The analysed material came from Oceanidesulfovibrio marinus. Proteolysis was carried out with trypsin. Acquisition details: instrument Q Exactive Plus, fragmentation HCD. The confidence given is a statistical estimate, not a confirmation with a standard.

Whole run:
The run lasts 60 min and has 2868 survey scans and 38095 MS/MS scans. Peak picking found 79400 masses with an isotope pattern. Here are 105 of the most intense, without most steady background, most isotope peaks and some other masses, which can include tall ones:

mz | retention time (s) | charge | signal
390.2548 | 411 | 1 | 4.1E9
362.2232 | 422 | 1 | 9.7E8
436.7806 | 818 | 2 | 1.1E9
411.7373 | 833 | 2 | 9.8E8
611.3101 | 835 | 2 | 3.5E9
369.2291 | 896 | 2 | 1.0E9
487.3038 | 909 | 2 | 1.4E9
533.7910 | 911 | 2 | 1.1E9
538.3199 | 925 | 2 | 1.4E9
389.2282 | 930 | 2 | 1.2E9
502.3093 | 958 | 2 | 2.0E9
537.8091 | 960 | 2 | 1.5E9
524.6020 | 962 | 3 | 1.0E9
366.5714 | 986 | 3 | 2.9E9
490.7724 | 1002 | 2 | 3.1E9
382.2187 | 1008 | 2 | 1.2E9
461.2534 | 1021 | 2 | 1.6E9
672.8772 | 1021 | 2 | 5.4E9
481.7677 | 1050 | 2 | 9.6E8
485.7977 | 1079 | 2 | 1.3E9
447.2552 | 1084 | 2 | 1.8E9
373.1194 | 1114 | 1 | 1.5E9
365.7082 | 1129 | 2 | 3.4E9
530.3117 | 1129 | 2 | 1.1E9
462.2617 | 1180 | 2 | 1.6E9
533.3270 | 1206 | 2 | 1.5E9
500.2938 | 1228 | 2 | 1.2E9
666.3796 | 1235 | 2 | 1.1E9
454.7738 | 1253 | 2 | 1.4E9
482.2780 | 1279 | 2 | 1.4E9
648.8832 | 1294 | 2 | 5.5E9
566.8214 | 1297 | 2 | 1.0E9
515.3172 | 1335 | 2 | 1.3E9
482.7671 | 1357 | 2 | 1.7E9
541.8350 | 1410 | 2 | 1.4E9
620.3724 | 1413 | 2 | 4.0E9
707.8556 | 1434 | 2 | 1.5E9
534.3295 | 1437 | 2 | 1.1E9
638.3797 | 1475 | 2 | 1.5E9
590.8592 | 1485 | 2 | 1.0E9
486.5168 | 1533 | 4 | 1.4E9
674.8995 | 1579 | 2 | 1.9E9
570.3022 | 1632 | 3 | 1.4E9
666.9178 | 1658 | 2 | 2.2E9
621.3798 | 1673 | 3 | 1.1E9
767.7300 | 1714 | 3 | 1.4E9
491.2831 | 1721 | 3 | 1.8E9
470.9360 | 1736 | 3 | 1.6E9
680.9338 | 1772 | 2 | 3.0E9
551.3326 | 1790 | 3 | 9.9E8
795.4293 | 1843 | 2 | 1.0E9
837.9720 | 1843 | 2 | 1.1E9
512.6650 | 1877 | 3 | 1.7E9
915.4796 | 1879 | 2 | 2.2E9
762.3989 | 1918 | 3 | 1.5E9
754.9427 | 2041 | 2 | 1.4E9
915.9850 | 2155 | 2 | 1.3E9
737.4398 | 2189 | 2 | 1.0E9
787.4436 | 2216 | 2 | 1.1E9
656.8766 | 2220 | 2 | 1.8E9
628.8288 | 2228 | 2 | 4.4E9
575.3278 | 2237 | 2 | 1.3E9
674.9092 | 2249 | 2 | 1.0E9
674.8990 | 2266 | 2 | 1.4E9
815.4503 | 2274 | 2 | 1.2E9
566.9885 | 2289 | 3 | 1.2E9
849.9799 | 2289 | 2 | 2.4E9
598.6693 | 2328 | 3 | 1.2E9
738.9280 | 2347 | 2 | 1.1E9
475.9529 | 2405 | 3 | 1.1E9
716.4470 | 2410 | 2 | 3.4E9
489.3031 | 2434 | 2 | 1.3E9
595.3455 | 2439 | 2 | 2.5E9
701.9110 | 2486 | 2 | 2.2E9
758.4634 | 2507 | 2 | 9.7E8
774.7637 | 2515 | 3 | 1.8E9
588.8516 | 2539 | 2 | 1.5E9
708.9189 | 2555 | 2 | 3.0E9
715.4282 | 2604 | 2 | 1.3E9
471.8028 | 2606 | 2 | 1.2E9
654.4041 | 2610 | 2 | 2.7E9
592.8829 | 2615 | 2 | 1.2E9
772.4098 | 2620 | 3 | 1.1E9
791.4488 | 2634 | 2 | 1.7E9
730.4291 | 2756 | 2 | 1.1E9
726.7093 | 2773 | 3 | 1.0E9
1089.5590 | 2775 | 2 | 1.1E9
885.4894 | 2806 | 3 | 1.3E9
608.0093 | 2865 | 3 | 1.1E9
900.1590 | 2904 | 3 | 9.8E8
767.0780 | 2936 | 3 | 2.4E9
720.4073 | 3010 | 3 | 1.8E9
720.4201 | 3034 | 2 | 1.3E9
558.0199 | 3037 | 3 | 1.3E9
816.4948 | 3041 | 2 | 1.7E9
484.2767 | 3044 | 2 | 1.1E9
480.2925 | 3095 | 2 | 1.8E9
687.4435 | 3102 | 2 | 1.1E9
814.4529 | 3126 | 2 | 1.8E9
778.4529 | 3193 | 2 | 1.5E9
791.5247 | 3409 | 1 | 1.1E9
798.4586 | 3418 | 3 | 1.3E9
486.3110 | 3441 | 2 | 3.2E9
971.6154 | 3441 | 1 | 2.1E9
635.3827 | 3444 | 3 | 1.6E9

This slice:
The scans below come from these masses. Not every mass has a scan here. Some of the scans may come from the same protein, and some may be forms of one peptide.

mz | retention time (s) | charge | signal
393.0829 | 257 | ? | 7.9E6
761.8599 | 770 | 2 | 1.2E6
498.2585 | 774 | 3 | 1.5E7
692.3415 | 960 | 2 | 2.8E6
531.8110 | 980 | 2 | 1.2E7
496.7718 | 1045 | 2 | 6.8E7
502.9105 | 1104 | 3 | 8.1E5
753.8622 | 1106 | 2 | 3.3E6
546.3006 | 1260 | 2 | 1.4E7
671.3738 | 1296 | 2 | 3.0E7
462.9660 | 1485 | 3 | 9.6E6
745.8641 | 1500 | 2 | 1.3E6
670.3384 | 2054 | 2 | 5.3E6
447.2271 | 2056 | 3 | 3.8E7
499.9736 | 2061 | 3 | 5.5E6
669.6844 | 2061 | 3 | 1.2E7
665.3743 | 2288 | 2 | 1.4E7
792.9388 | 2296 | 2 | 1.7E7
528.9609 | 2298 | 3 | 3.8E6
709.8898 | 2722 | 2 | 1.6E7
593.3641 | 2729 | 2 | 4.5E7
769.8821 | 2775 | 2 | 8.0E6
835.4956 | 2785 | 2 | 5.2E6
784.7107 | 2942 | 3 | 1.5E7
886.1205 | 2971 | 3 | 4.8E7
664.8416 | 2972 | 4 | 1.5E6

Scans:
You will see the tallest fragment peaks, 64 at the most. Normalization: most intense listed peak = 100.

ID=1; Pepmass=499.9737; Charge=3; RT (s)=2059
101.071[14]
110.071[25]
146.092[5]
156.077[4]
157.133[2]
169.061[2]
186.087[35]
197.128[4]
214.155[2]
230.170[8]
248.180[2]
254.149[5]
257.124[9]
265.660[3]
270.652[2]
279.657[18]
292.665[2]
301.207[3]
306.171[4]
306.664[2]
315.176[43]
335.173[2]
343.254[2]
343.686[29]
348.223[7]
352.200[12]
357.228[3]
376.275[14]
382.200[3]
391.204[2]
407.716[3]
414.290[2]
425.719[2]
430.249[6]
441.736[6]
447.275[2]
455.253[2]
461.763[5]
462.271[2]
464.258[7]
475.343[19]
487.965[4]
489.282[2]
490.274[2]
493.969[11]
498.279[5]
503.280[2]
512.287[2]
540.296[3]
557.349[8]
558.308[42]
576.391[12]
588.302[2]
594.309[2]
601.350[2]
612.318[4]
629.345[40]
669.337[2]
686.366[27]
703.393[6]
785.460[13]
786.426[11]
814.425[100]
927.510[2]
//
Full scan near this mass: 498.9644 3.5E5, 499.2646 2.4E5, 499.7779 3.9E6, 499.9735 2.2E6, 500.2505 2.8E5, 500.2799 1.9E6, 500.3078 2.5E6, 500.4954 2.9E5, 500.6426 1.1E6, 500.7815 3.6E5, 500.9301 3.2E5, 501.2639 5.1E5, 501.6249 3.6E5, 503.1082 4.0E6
Ions assigned: 110.071 [imm. H], 230.170 [intact tag], 343.254 [b1], 348.223 [y4-18^2+], 357.228 [y4^2+], 376.275 [y1], 461.763 [b6^2+], 475.343 [y2], 493.969 [precursor-18^3+], 503.280 [b7-18^2+], 512.287 [b7^2+], 557.349 [b3], 576.391 [y3], 785.460 [b5]
Putative peptide: (+229.16)-LVDLDHTVK(+229.16)
Assignment confidence: 0.99
Next best: none

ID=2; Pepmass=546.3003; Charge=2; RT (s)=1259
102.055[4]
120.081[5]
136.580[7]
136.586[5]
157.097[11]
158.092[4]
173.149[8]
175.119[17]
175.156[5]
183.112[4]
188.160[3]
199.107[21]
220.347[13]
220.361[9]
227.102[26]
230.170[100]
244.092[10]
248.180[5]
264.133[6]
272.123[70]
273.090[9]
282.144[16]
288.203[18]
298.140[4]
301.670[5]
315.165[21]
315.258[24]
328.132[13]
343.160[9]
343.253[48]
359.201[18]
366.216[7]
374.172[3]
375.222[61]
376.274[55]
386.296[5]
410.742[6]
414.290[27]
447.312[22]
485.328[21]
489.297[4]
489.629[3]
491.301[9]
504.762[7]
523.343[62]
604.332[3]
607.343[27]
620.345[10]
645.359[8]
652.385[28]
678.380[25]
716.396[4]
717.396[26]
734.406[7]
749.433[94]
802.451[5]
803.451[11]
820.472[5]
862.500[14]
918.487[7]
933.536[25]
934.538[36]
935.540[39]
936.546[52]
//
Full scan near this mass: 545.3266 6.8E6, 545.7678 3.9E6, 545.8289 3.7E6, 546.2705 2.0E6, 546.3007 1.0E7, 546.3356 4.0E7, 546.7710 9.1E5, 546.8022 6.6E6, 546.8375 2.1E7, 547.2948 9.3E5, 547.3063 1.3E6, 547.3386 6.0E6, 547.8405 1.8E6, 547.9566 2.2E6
Ions assigned: 102.055 [imm. E], 120.081 [imm. F], 157.097 [b2], 230.170 [intact tag], 244.092 [internal-GDA], 272.123 [b3], 298.140 [internal-APE], 315.165 [a4], 343.160 [b4], 366.216 [y4-18^2+], 374.172 [internal-PEF], 375.222 [y4^2+], 376.274 [y1], 410.742 [y5^2+], 523.343 [y2], 652.385 [y3], 749.433 [y4], 803.451 [y5-17], 820.472 [y5]
Putative peptide: VGDAPEFK(+229.16)
Assignment confidence: 0.99
Next best: none

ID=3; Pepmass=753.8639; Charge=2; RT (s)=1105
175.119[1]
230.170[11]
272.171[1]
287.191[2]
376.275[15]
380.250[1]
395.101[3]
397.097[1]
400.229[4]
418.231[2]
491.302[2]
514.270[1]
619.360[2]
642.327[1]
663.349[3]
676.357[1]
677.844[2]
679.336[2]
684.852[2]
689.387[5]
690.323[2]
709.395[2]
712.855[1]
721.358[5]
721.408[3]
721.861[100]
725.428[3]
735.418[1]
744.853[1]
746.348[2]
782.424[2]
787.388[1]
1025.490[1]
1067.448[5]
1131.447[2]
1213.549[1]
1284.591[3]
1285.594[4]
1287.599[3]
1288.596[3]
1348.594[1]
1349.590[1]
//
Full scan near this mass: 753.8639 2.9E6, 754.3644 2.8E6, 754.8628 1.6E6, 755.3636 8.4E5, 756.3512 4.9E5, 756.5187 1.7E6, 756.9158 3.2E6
Ions assigned: 230.170 [intact tag], 287.191 [b1], 376.275 [y1], 418.231 [b2], 491.302 [y2], 619.360 [y3], 721.861 [precursor-64^2+], 744.853 [precursor-18^2+], 782.424 [y4], 1025.490 [y6-64], 1067.448 [b7-64], 1131.447 [b7]
Putative peptide: (+229.16)-GMM(+15.99)C(+57.02)YQDK(+229.16)
Assignment confidence: 0.90
Next best: none

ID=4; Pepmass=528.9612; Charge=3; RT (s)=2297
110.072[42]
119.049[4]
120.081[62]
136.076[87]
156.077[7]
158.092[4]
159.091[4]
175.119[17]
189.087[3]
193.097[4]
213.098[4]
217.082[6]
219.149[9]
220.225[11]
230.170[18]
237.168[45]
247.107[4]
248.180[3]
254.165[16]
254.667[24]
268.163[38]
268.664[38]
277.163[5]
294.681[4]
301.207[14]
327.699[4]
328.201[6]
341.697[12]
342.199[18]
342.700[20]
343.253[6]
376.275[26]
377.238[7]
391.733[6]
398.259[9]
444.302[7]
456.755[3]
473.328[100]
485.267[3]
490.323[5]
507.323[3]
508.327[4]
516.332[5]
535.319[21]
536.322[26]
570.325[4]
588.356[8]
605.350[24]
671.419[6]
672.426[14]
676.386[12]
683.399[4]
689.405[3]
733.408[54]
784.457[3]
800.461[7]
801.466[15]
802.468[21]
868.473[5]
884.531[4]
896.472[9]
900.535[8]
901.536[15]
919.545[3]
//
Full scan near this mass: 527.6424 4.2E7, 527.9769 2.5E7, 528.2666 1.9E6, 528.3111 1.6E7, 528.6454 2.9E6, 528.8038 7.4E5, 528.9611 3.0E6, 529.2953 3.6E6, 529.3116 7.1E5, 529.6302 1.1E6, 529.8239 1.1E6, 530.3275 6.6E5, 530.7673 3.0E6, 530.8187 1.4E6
Ions assigned: 120.081 [imm. F], 136.076 [imm. Y], 189.087 [internal-TD-28], 217.082 [internal-TD], 230.170 [intact tag], 237.168 [y2^2+], 294.681 [y3^2+], 376.275 [y1], 377.238 [b1], 473.328 [y2], 490.323 [b2], 588.356 [y3], 605.350 [b3], 676.386 [b4], 689.405 [y4], 733.408 [b5], 868.473 [a6], 896.472 [b6]
Putative peptide: (+229.16)-FLDAGYTDPK(+229.16)
Assignment confidence: 0.99
Next best: none

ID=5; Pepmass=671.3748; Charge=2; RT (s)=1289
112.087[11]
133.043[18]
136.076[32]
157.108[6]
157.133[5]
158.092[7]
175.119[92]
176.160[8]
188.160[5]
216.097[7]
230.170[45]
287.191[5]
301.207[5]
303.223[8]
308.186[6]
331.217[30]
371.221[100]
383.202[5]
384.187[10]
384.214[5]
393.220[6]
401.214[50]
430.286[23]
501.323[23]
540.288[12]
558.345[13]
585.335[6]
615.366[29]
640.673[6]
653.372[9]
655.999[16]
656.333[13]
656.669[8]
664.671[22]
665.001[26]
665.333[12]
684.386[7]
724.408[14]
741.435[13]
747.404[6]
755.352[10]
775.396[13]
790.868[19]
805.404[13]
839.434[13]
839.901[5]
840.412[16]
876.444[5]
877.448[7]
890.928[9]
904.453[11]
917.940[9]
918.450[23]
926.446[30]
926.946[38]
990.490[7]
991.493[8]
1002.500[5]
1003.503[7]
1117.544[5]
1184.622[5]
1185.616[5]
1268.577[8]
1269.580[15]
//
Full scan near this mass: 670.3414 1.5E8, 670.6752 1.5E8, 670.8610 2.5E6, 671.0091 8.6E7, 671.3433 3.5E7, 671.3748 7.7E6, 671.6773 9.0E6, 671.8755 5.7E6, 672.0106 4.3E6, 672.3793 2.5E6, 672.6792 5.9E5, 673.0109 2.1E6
Ions assigned: none
Putative peptide: none found

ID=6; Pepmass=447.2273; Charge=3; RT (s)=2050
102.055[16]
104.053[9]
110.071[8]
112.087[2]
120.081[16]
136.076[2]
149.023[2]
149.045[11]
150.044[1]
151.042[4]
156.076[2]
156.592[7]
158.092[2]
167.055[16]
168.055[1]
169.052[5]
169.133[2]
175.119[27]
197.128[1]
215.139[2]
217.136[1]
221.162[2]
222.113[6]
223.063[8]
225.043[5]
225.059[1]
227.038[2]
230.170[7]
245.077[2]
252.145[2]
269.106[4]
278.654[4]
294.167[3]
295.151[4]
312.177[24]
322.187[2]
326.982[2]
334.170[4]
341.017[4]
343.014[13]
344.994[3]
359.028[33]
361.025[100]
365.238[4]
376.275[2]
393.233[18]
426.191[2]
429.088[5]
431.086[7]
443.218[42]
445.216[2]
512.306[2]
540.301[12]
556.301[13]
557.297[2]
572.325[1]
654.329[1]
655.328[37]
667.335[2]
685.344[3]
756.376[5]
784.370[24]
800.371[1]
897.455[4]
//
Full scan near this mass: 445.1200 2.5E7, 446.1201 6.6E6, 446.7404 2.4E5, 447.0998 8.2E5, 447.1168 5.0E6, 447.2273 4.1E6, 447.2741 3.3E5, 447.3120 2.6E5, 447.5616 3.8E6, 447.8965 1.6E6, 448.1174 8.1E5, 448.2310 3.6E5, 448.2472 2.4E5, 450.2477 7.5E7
Ions assigned: 102.055 [imm. E], 104.053 [imm. M], 110.071 [imm. H], 112.087 [imm. R-17], 120.081 [imm. F], 136.076 [imm. Y], 156.592 [y2^2+], 158.092 [y1-17], 175.119 [y1], 222.113 [y3^2+], 230.170 [intact tag], 245.077 [internal-DE], 269.106 [internal-MH], 278.654 [y4^2+], 294.167 [y2-18], 295.151 [y2-17], 312.177 [y2], 334.170 [y5-18^2+], 365.238 [a1], 393.233 [b1], 426.191 [y3-17], 443.218 [y3], 512.306 [a2], 540.301 [b2], 556.301 [y4], 655.328 [b3], 667.335 [y5-18], 685.344 [y5], 756.376 [a4], 784.370 [b4], 800.371 [y6], 897.455 [b5]
Putative peptide: (+229.16)-YFDELMHR
Assignment confidence: 0.99
Next best: none

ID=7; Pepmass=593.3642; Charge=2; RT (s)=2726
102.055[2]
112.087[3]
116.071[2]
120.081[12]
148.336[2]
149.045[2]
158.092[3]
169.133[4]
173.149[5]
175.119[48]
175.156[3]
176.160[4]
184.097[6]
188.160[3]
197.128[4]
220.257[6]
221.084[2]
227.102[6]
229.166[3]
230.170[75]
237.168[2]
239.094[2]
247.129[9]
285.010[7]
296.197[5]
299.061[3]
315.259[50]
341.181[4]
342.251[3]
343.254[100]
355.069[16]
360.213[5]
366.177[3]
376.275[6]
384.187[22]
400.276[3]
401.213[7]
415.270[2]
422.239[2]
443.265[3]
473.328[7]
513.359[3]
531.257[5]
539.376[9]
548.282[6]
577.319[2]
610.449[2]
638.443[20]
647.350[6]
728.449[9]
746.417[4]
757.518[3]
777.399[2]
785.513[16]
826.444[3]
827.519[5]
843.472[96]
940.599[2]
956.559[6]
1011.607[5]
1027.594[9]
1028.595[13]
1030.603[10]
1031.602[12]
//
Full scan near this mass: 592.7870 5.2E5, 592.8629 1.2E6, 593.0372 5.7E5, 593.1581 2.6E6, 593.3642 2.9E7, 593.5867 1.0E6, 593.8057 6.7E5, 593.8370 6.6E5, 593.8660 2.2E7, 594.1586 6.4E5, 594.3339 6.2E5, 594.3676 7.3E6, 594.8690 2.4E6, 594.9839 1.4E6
Ions assigned: 102.055 [imm. E], 112.087 [imm. R-17], 120.081 [imm. F], 158.092 [y1-17], 169.133 [internal-PV-28], 175.119 [y1], 197.128 [internal-PV], 227.102 [internal-PE], 230.170 [intact tag], 296.197 [internal-PVV], 315.259 [a1], 343.254 [b1], 384.187 [y3-17], 401.213 [y3], 422.239 [y7^2+], 443.265 [internal-PVVF], 531.257 [y4-17], 539.376 [b3], 548.282 [y4], 610.449 [a4], 638.443 [b4], 647.350 [y5], 746.417 [y6], 757.518 [a5], 785.513 [b5], 826.444 [y7-17], 843.472 [y7], 1011.607 [b7]
Putative peptide: (+229.16)-LPVVFPER
Assignment confidence: 0.99
Next best: none

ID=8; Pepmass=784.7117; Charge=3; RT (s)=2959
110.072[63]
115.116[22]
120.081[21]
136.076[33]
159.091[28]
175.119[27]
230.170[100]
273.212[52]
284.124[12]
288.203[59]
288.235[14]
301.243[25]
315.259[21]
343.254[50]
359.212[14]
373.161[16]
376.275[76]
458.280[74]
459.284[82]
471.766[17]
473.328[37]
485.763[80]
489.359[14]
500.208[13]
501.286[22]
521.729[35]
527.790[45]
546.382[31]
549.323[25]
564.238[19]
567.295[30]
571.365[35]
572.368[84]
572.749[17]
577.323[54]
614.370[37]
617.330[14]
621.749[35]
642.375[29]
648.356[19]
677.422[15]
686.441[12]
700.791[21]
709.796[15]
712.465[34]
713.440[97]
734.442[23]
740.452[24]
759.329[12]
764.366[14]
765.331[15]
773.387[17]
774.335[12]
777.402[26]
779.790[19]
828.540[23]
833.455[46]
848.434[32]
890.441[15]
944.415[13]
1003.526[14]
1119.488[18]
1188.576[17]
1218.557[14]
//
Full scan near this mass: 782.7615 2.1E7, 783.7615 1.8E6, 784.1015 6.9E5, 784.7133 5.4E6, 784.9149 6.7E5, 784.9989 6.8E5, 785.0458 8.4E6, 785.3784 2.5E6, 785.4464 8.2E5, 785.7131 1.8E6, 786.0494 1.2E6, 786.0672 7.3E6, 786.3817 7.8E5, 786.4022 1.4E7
Ions assigned: 110.072 [imm. H], 120.081 [imm. F], 136.076 [imm. Y], 159.091 [imm. W], 175.119 [y1], 230.170 [intact tag], 288.203 [y2], 301.243 [a1], 485.763 [b6^2+], 567.295 [b7^2+], 833.455 [b5], 1119.488 [y9], 1218.557 [y10]
Putative peptide: (+229.16)-VFEIDHYVC(+57.02)WGTPDDLR isolated at M+1
Assignment confidence: 0.50
Next best: none

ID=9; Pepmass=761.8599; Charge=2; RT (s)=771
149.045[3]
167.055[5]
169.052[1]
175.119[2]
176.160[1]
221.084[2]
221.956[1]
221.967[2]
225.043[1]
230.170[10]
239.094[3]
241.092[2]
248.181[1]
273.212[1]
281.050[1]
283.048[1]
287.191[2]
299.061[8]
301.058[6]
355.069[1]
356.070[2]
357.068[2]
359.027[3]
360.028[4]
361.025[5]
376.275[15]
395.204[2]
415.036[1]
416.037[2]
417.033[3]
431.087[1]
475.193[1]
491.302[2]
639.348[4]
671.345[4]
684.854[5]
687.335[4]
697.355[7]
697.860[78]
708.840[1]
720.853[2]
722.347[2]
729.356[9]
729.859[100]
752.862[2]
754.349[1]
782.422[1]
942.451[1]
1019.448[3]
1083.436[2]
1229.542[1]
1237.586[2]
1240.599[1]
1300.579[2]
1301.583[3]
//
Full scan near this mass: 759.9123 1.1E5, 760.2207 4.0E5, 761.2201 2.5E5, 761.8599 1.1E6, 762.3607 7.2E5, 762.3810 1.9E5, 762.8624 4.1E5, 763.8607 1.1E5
Against scan 3, this peptide measures about 15.99 Da heavier. Shared peaks include scan 3's b1, y1, y2 and y4.
Ions assigned: 230.170 [intact tag], 287.191 [b1], 376.275 [y1], 491.302 [y2], 729.859 [precursor-64^2+], 782.422 [y4], 942.451 [y5], 1083.436 [b7-64]
Putative peptide: (+229.16)-GM(+15.99)M(+15.99)C(+57.02)YQDK(+229.16)
Assignment confidence: 0.90
Next best: none

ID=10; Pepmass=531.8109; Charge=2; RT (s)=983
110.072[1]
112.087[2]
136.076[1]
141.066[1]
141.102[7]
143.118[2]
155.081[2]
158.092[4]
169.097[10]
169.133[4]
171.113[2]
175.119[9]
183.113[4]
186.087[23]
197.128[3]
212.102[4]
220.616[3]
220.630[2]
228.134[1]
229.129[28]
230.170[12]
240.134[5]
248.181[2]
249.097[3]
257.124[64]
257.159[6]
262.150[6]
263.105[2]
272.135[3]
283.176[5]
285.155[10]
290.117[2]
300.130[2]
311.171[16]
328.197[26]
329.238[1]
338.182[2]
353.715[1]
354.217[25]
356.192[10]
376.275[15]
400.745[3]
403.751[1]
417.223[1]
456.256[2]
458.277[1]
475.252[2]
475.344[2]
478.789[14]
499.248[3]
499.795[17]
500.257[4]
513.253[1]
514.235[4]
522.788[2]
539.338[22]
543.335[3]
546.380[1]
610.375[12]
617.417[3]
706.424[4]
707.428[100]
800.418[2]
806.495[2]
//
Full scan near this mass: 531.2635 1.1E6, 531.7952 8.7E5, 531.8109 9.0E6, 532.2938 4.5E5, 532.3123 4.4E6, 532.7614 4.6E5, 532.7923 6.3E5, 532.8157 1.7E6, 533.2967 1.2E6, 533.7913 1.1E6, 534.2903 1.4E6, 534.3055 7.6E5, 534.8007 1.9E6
Ions assigned: 136.076 [imm. Y], 141.102 [internal-PA-28], 143.118 [internal-AV-28], 158.092 [a3], 169.097 [internal-PA], 169.133 [internal-VP-28], 171.113 [internal-AV], 186.087 [b3], 197.128 [internal-VP], 228.134 [internal-GAV], 229.129 [a4], 230.170 [intact tag], 257.124 [b4], 285.155 [internal-GGAV], 328.197 [a5], 338.182 [b5-18], 354.217 [y4^2+], 356.192 [b5], 376.275 [y1], 403.751 [y5^2+], 539.338 [y2], 610.375 [y3], 707.428 [y4], 806.495 [y5]
Putative peptide: AGGAVPAYK(+229.16)
Assignment confidence: 0.99
Next best: none

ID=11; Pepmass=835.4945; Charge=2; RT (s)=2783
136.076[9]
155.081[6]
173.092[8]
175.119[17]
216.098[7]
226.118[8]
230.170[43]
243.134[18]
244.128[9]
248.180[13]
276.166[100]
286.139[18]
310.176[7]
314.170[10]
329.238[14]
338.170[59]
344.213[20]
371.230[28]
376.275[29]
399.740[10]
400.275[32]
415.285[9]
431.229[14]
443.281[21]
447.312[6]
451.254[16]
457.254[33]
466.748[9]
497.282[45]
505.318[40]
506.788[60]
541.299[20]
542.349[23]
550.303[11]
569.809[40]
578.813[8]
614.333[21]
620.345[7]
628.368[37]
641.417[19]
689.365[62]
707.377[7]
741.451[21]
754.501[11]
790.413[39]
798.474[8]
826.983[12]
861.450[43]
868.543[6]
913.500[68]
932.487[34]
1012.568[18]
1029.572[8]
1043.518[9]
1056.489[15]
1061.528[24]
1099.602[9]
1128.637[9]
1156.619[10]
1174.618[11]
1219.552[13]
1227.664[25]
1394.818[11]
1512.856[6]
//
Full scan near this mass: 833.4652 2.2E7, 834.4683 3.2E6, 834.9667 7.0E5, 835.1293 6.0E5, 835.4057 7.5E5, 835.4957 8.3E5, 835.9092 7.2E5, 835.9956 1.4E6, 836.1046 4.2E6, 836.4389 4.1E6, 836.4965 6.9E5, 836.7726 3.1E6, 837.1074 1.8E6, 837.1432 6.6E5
Ions assigned: 175.119 [y1], 230.170 [intact tag], 276.166 [y2], 286.139 [internal-GLD], 344.213 [b1], 415.285 [a2], 443.281 [b2], 542.349 [b3], 641.417 [b4], 754.501 [b5], 826.983 [precursor-17^2+], 868.543 [b6], 1029.572 [y10], 1128.637 [y11], 1394.818 [b12]
Putative peptide: (+229.16)-NVVVINLGAGLDTR
Assignment confidence: 0.99
Next best: none

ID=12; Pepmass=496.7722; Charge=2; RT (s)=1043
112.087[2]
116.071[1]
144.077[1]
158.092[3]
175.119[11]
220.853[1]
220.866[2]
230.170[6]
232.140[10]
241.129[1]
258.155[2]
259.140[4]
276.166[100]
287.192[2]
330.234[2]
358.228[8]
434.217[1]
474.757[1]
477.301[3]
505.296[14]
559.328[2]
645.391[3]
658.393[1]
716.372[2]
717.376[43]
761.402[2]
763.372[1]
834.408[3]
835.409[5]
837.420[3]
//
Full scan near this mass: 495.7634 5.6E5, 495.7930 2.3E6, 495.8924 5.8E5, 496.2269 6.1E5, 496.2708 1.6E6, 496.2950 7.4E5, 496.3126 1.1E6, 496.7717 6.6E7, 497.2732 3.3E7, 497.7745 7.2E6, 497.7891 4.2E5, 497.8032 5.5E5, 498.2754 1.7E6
Ions assigned: 112.087 [imm. R-17], 158.092 [y1-17], 175.119 [y1], 230.170 [intact tag], 258.155 [y2-18], 259.140 [y2-17], 276.166 [y2], 287.192 [b1], 330.234 [a2], 358.228 [b2], 477.301 [a3], 505.296 [b3], 717.376 [b5]
Putative peptide: (+229.16)-GAFPDTR
Assignment confidence: 0.65
Next best: none

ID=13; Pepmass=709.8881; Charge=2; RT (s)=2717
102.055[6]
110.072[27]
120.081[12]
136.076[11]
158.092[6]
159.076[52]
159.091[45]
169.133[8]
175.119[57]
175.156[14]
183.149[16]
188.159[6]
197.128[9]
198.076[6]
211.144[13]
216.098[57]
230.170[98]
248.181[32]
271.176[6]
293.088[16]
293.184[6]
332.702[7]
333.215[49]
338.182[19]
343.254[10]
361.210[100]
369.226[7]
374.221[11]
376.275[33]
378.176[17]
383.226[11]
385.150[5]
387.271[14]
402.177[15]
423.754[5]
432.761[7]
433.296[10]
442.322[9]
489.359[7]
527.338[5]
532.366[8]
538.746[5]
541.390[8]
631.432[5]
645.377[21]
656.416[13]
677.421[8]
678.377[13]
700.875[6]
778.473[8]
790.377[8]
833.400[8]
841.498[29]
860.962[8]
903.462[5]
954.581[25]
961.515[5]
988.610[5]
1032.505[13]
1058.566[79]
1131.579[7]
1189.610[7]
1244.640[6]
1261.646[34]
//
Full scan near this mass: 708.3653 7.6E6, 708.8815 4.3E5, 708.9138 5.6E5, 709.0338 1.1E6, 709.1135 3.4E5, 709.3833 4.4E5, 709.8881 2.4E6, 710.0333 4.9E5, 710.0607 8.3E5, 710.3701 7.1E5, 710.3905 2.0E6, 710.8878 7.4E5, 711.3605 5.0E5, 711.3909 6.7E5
Ions assigned: 102.055 [imm. E], 158.092 [y1-17], 175.119 [y1], 230.170 [intact tag], 271.176 [y2-17], 333.215 [a1], 361.210 [b1], 387.271 [y3], 790.377 [b6], 903.462 [b7], 961.515 [y9], 1032.505 [b8], 1058.566 [y10], 1131.579 [b9]
Putative peptide: (+229.16)-MPGMSGLEVLR
Assignment confidence: 0.99
Next best: none

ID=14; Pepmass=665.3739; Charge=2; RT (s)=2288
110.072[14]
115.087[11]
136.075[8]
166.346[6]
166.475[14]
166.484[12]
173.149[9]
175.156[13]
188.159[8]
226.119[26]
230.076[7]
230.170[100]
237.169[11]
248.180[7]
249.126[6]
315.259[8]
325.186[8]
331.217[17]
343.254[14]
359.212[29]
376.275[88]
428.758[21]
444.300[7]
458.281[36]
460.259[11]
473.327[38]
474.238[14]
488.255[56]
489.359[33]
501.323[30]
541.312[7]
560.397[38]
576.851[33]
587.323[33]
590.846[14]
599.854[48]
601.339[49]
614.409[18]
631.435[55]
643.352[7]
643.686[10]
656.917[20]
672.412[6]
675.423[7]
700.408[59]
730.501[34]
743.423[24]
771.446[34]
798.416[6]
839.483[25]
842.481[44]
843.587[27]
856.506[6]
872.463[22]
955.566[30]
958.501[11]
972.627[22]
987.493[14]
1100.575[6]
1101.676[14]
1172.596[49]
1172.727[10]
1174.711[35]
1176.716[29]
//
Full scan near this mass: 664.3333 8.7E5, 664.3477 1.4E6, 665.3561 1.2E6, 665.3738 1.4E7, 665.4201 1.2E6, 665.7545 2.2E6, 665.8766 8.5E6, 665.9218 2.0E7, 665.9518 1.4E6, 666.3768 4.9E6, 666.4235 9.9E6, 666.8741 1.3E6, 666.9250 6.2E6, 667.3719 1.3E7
Ions assigned: 230.170 [intact tag], 249.126 [y2], 315.259 [a1], 325.186 [internal-PQV], 343.254 [b1], 428.758 [b5^2+], 458.281 [b2], 474.238 [y4], 541.312 [b7^2+], 587.323 [b3], 590.846 [b8^2+], 672.412 [a4], 700.408 [b4], 743.423 [y6], 839.483 [b5-17], 856.506 [b5], 872.463 [y7], 987.493 [y8]
Putative peptide: (+229.16)-LDEIRPQVM
Assignment confidence: 0.99
Next best: none

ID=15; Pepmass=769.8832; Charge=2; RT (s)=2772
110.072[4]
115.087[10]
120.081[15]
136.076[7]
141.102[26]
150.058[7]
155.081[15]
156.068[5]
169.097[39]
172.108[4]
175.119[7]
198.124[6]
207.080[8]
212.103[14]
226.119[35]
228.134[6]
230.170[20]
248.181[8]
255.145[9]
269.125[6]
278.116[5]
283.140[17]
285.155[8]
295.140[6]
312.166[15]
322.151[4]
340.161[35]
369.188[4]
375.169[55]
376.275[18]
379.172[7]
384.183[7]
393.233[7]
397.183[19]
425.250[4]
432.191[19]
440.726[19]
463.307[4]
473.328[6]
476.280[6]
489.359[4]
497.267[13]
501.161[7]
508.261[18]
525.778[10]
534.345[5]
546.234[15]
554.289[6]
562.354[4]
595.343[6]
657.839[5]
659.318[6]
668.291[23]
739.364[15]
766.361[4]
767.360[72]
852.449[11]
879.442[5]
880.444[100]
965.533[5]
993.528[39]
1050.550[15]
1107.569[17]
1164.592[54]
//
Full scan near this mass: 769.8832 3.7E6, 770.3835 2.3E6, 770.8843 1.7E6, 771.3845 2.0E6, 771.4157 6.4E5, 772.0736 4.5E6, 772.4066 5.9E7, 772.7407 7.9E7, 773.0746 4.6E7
Ions assigned: 136.076 [imm. Y], 141.102 [internal-PA-28], 150.058 [y1], 155.081 [internal-GP], 169.097 [internal-PA], 207.080 [y2], 212.103 [internal-GGP], 226.119 [internal-GPA], 228.134 [internal-IGG], 230.170 [intact tag], 269.125 [internal-GGGP], 278.116 [y3], 283.140 [internal-GGPA], 285.155 [internal-IGGG], 375.169 [y4], 393.233 [b1], 432.191 [y5], 508.261 [b2], 546.234 [y7], 659.318 [y8], 668.291 [b3], 739.364 [a4], 767.360 [b4], 852.449 [a5], 880.444 [b5], 965.533 [a6], 993.528 [b6], 1050.550 [b7], 1107.569 [b8], 1164.592 [b9]
Putative peptide: (+229.16)-YDC(+57.02)VIIGGGPAGM
Assignment confidence: 0.99
Next best: none

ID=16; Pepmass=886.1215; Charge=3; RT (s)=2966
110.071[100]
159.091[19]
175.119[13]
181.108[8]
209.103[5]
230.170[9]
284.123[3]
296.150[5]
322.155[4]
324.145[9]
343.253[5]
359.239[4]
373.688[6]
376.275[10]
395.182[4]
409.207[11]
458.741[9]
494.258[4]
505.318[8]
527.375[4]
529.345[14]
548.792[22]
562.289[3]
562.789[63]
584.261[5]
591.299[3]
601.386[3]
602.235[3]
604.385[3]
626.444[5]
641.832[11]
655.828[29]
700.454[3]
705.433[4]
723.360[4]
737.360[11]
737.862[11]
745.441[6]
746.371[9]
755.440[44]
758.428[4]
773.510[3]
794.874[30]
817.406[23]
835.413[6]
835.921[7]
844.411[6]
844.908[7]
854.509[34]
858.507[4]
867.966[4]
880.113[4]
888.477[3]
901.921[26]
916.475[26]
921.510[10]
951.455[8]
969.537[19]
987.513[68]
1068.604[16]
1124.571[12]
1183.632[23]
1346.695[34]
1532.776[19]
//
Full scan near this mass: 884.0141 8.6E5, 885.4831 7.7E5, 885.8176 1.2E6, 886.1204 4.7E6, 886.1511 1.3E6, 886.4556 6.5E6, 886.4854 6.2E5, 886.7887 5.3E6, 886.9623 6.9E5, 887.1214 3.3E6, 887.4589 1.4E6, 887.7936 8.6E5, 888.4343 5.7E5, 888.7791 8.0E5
Ions assigned: 110.071 [imm. H], 159.091 [imm. W], 175.119 [y1], 181.108 [internal-AH-28], 209.103 [internal-AH], 230.170 [intact tag], 284.123 [internal-PEG], 296.150 [internal-HW-28], 324.145 [internal-HW], 343.253 [b1], 359.239 [y3], 395.182 [internal-AHW], 529.345 [y5], 562.789 [b8^2+], 602.235 [internal-HWYD], 655.828 [b9^2+], 737.360 [b10^2+], 737.862 [b10^2+ iso1], 746.371 [b4], 755.440 [y7], 794.874 [b11^2+], 817.406 [b5], 835.413 [y14^2+], 835.921 [y14^2+ iso1], 844.411 [b12^2+], 844.908 [b12^2+ iso1], 854.509 [y8], 880.113 [precursor-18^3+], 888.477 [a6], 901.921 [b13^2+], 916.475 [b6], 951.455 [b14^2+], 969.537 [y9], 987.513 [b7], 1068.604 [y10], 1124.571 [b8], 1183.632 [y11], 1346.695 [y12], 1532.776 [y13]
Putative peptide: (+229.16)-LNC(+57.02)EAVAHWYDVDVPEGIALR
Assignment confidence: 0.99
Next best: none

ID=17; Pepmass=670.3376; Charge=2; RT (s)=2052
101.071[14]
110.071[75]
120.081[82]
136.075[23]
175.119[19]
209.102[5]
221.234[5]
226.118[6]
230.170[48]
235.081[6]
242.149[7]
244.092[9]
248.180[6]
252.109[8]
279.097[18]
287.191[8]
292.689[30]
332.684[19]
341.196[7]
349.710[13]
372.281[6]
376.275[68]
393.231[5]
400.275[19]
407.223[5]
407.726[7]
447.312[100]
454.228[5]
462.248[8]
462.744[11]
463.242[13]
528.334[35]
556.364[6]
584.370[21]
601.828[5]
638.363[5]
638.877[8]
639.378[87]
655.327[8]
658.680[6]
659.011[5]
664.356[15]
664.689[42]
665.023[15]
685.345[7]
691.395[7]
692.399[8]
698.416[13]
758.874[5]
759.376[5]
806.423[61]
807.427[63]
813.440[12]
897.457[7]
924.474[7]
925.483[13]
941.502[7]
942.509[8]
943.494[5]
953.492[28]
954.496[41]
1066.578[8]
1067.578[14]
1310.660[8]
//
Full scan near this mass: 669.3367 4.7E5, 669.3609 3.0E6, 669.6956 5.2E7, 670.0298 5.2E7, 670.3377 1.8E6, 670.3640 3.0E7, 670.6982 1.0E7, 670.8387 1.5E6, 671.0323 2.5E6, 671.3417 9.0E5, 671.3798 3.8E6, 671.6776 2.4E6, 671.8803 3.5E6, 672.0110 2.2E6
Same neutral mass as scan 6, at another charge and at about the same time. Shared peaks include that scan's b1, b3, b5, y1 and y5.
Ions assigned: 110.071 [imm. H], 120.081 [imm. F], 136.075 [imm. Y], 175.119 [y1], 230.170 [intact tag], 393.231 [b1], 655.327 [b3], 685.345 [y5], 897.457 [b5]
Putative peptide: (+229.16)-YFDELMHR
Assignment confidence: 0.95
Next best: none

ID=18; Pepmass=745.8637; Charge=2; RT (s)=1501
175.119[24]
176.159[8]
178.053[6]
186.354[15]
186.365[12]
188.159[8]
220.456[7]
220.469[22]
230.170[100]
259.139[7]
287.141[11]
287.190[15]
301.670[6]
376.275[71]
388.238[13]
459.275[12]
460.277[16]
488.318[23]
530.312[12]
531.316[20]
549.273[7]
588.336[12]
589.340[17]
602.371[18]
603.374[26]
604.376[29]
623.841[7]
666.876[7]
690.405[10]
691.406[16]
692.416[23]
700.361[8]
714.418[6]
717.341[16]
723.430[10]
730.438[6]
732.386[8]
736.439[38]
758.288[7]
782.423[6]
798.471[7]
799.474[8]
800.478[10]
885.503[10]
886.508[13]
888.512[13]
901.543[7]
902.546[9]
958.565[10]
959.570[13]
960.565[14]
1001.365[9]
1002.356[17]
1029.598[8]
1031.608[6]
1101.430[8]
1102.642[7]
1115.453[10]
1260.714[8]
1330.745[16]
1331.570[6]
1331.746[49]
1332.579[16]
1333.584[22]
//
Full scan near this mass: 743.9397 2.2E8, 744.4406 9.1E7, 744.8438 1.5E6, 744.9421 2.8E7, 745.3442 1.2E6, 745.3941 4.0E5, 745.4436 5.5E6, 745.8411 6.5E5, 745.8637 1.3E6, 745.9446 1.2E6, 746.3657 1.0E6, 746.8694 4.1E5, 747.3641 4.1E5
Compared with scan 3, the neutral mass is about 16.00 Da lighter. The peaks in common include that scan's b1, y1 and y4. Moved by the same mass: that scan's b7 to 1115.453.
Ions assigned: 230.170 [intact tag], 287.190 [b1], 376.275 [y1], 549.273 [b3], 782.423 [y4], 1115.453 [b7]
Putative peptide: (+229.16)-GMMC(+57.02)YQDK(+229.16)
Assignment confidence: 0.90
Next best: none

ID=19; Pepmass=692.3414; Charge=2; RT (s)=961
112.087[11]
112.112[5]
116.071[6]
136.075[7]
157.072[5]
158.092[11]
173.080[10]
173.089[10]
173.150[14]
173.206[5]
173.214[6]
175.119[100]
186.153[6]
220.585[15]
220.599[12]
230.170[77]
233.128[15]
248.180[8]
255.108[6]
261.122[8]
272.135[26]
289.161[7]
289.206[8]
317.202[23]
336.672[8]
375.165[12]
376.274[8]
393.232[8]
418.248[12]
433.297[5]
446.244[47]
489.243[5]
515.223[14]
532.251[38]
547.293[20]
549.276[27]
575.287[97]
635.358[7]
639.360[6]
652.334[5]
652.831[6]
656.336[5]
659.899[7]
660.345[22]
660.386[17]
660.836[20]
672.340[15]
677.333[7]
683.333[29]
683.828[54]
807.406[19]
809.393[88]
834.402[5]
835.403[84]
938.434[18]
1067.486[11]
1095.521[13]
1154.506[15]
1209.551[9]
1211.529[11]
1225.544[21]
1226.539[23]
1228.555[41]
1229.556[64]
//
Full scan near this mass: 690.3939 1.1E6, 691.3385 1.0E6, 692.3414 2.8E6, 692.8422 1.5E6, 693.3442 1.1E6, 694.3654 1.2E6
Ions assigned: 112.087 [imm. R-17], 136.075 [imm. Y], 158.092 [y1-17], 175.119 [y1], 230.170 [intact tag], 233.128 [internal-PY-28], 261.122 [internal-PY], 272.135 [y2-17], 289.161 [y2], 289.206 [a1], 317.202 [b1], 375.165 [internal-PYN], 418.248 [a2], 446.244 [b2], 532.251 [y4-17], 547.293 [a3], 549.276 [y4], 575.287 [b3], 672.340 [b4], 683.333 [precursor-18^2+], 683.828 [precursor-17^2+], 807.406 [a5], 809.393 [y6], 835.403 [b5], 938.434 [y7], 1067.486 [y8], 1095.521 [b7], 1209.551 [b8]
Putative peptide: (+229.16)-SEEPYPYNR
Assignment confidence: 0.99
Next best: none

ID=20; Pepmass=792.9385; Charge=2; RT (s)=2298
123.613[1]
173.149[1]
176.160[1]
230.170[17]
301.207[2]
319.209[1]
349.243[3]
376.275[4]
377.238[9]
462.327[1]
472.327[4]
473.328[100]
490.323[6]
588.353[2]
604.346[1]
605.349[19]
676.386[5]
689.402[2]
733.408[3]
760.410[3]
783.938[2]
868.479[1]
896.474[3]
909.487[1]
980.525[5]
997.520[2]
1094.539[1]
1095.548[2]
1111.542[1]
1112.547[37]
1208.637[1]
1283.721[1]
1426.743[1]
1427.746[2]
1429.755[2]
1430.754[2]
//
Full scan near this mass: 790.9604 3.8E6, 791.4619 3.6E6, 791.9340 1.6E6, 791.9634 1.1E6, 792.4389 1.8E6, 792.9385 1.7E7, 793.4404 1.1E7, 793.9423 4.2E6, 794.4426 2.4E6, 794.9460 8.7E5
Same neutral mass as scan 4, in a different charge state and at about the same time. Shared peaks include scan 4's b3, b4, b5, b6, y1, y2, y3 and y4.
Ions assigned: 230.170 [intact tag], 349.243 [a1], 376.275 [y1], 377.238 [b1], 462.327 [a2], 473.328 [y2], 490.323 [b2], 588.353 [y3], 605.349 [b3], 676.386 [b4], 689.402 [y4], 733.408 [b5], 783.938 [precursor-18^2+], 868.479 [a6], 896.474 [b6], 909.487 [y6], 980.525 [y7], 997.520 [b7], 1094.539 [b8-18], 1095.548 [y8], 1112.547 [b8], 1208.637 [y9]
Putative peptide: (+229.16)-FLDAGYTDPK(+229.16)
Assignment confidence: 0.99
Next best: none

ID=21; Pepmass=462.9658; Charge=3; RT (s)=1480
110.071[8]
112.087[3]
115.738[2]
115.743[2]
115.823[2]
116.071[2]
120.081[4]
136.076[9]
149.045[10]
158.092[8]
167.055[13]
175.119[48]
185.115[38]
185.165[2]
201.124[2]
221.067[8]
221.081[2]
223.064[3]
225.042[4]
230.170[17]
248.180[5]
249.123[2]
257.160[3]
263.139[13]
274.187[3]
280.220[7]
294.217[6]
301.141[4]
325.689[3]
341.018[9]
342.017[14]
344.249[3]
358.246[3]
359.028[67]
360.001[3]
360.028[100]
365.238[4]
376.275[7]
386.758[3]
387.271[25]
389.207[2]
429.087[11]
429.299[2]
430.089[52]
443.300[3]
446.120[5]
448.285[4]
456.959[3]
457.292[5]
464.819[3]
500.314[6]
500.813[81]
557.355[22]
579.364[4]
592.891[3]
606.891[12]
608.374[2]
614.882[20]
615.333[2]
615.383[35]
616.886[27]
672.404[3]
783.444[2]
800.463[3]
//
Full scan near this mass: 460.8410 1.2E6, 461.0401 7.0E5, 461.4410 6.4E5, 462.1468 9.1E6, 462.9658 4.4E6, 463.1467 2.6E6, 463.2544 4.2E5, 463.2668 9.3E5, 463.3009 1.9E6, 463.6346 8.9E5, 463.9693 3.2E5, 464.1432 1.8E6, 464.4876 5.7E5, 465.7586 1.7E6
Ions assigned: 112.087 [imm. R-17], 158.092 [y1-17], 175.119 [y1], 230.170 [intact tag], 257.160 [y2-17], 274.187 [y2], 294.217 [b1^2+], 358.246 [b2^2+], 386.758 [b3^2+], 387.271 [y3], 443.300 [b4^2+], 456.959 [precursor-18^3+], 457.292 [precursor-17^3+], 500.813 [b5^2+], 557.355 [b6^2+], 606.891 [b7^2+], 615.383 [y5], 672.404 [y6], 800.463 [y7]
Putative peptide: (+229.16)-K(+229.16)QGLDIVR
Assignment confidence: 0.99
Next best: none

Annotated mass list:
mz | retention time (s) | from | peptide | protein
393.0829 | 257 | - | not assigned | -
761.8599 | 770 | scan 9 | (+229.16)-GM(+15.99)M(+15.99)C(+57.02)YQDK(+229.16) | trxB
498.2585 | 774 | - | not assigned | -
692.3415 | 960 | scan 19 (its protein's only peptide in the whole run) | (+229.16)-SEEPYPYNR | Uncharacterized protein (A0ABX6NJV9) (rests on one peptide)
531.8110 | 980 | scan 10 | AGGAVPAYK(+229.16) | MobA-like NTP transferase domain-containing protein (A0ABX6NL05)
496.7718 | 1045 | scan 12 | (+229.16)-GAFPDTR (uncertain) | MobA-like NTP transferase domain-containing protein (A0ABX6NL05), if the peptide is right
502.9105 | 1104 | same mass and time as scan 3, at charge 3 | (+229.16)-GMM(+15.99)C(+57.02)YQDK(+229.16) | trxB
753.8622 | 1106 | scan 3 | (+229.16)-GMM(+15.99)C(+57.02)YQDK(+229.16) | trxB
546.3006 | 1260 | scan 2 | VGDAPEFK(+229.16) | Class I SAM-dependent methyltransferase (A0ABX6NEI6)
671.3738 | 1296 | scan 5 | not assigned | -
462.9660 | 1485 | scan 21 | (+229.16)-K(+229.16)QGLDIVR | Glycosyltransferase family 2 protein (A0ABX6NI75)
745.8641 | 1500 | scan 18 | (+229.16)-GMMC(+57.02)YQDK(+229.16) | trxB
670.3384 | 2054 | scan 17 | (+229.16)-YFDELMHR | MobA-like NTP transferase domain-containing protein (A0ABX6NL05)
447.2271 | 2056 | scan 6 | (+229.16)-YFDELMHR | MobA-like NTP transferase domain-containing protein (A0ABX6NL05)
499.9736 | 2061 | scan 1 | (+229.16)-LVDLDHTVK(+229.16) | MobA-like NTP transferase domain-containing protein (A0ABX6NL05)
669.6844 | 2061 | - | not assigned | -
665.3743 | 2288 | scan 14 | (+229.16)-LDEIRPQVM | Response regulator (A0A6P1ZB02)
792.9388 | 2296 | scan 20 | (+229.16)-FLDAGYTDPK(+229.16) | MobA-like NTP transferase domain-containing protein (A0ABX6NL05)
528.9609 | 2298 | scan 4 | (+229.16)-FLDAGYTDPK(+229.16) | MobA-like NTP transferase domain-containing protein (A0ABX6NL05)
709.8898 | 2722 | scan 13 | (+229.16)-MPGMSGLEVLR | Response regulator (A0A6P1ZB02)
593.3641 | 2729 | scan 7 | (+229.16)-LPVVFPER | Glycosyltransferase family 2 protein (A0ABX6NI75)
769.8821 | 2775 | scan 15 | (+229.16)-YDC(+57.02)VIIGGGPAGM | trxB
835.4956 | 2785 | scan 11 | (+229.16)-NVVVINLGAGLDTR | Class I SAM-dependent methyltransferase (A0ABX6NEI6)
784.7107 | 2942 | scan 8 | (+229.16)-VFEIDHYVC(+57.02)WGTPDDLR isolated at M+1 (only a guess) | MobA-like NTP transferase domain-containing protein (A0ABX6NL05), if the peptide is right
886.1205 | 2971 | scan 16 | (+229.16)-LNC(+57.02)EAVAHWYDVDVPEGIALR | Class I SAM-dependent methyltransferase (A0ABX6NEI6)
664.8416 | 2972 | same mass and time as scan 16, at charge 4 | (+229.16)-LNC(+57.02)EAVAHWYDVDVPEGIALR | Class I SAM-dependent methyltransferase (A0ABX6NEI6)

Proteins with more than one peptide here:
- Scans 1, 4, 6, 10, 17 and 20: 4 peptides of MobA-like NTP transferase domain-containing protein (E8L03_15685, A0ABX6NL05). These scans cover residues 8-17, 120-128, 184-191 and 472-480 of its 542 residues. Scans 8 and 12 may belong here too.
- Scans 2, 11 and 16: 3 peptides of Class I SAM-dependent methyltransferase (E8L03_08670, A0ABX6NEI6). These scans cover residues 79-92, 96-116 and 203-210 of its 268 residues.
- Scans 3, 9, 15 and 18: 2 peptides of Thioredoxin reductase (trxB, A0A6P1ZID3). These scans cover residues 4-16 and 180-187 of its 305 residues.
- Scans 7 and 21: 2 peptides of Glycosyltransferase family 2 protein (E8L03_15695, A0ABX6NI75). These scans cover residues 185-200 of its 233 residues.
- Scans 13 and 14: 2 peptides of Response regulator (DQK91_19355, A0A6P1ZB02). These scans cover residues 44-52 and 58-68 of its 130 residues.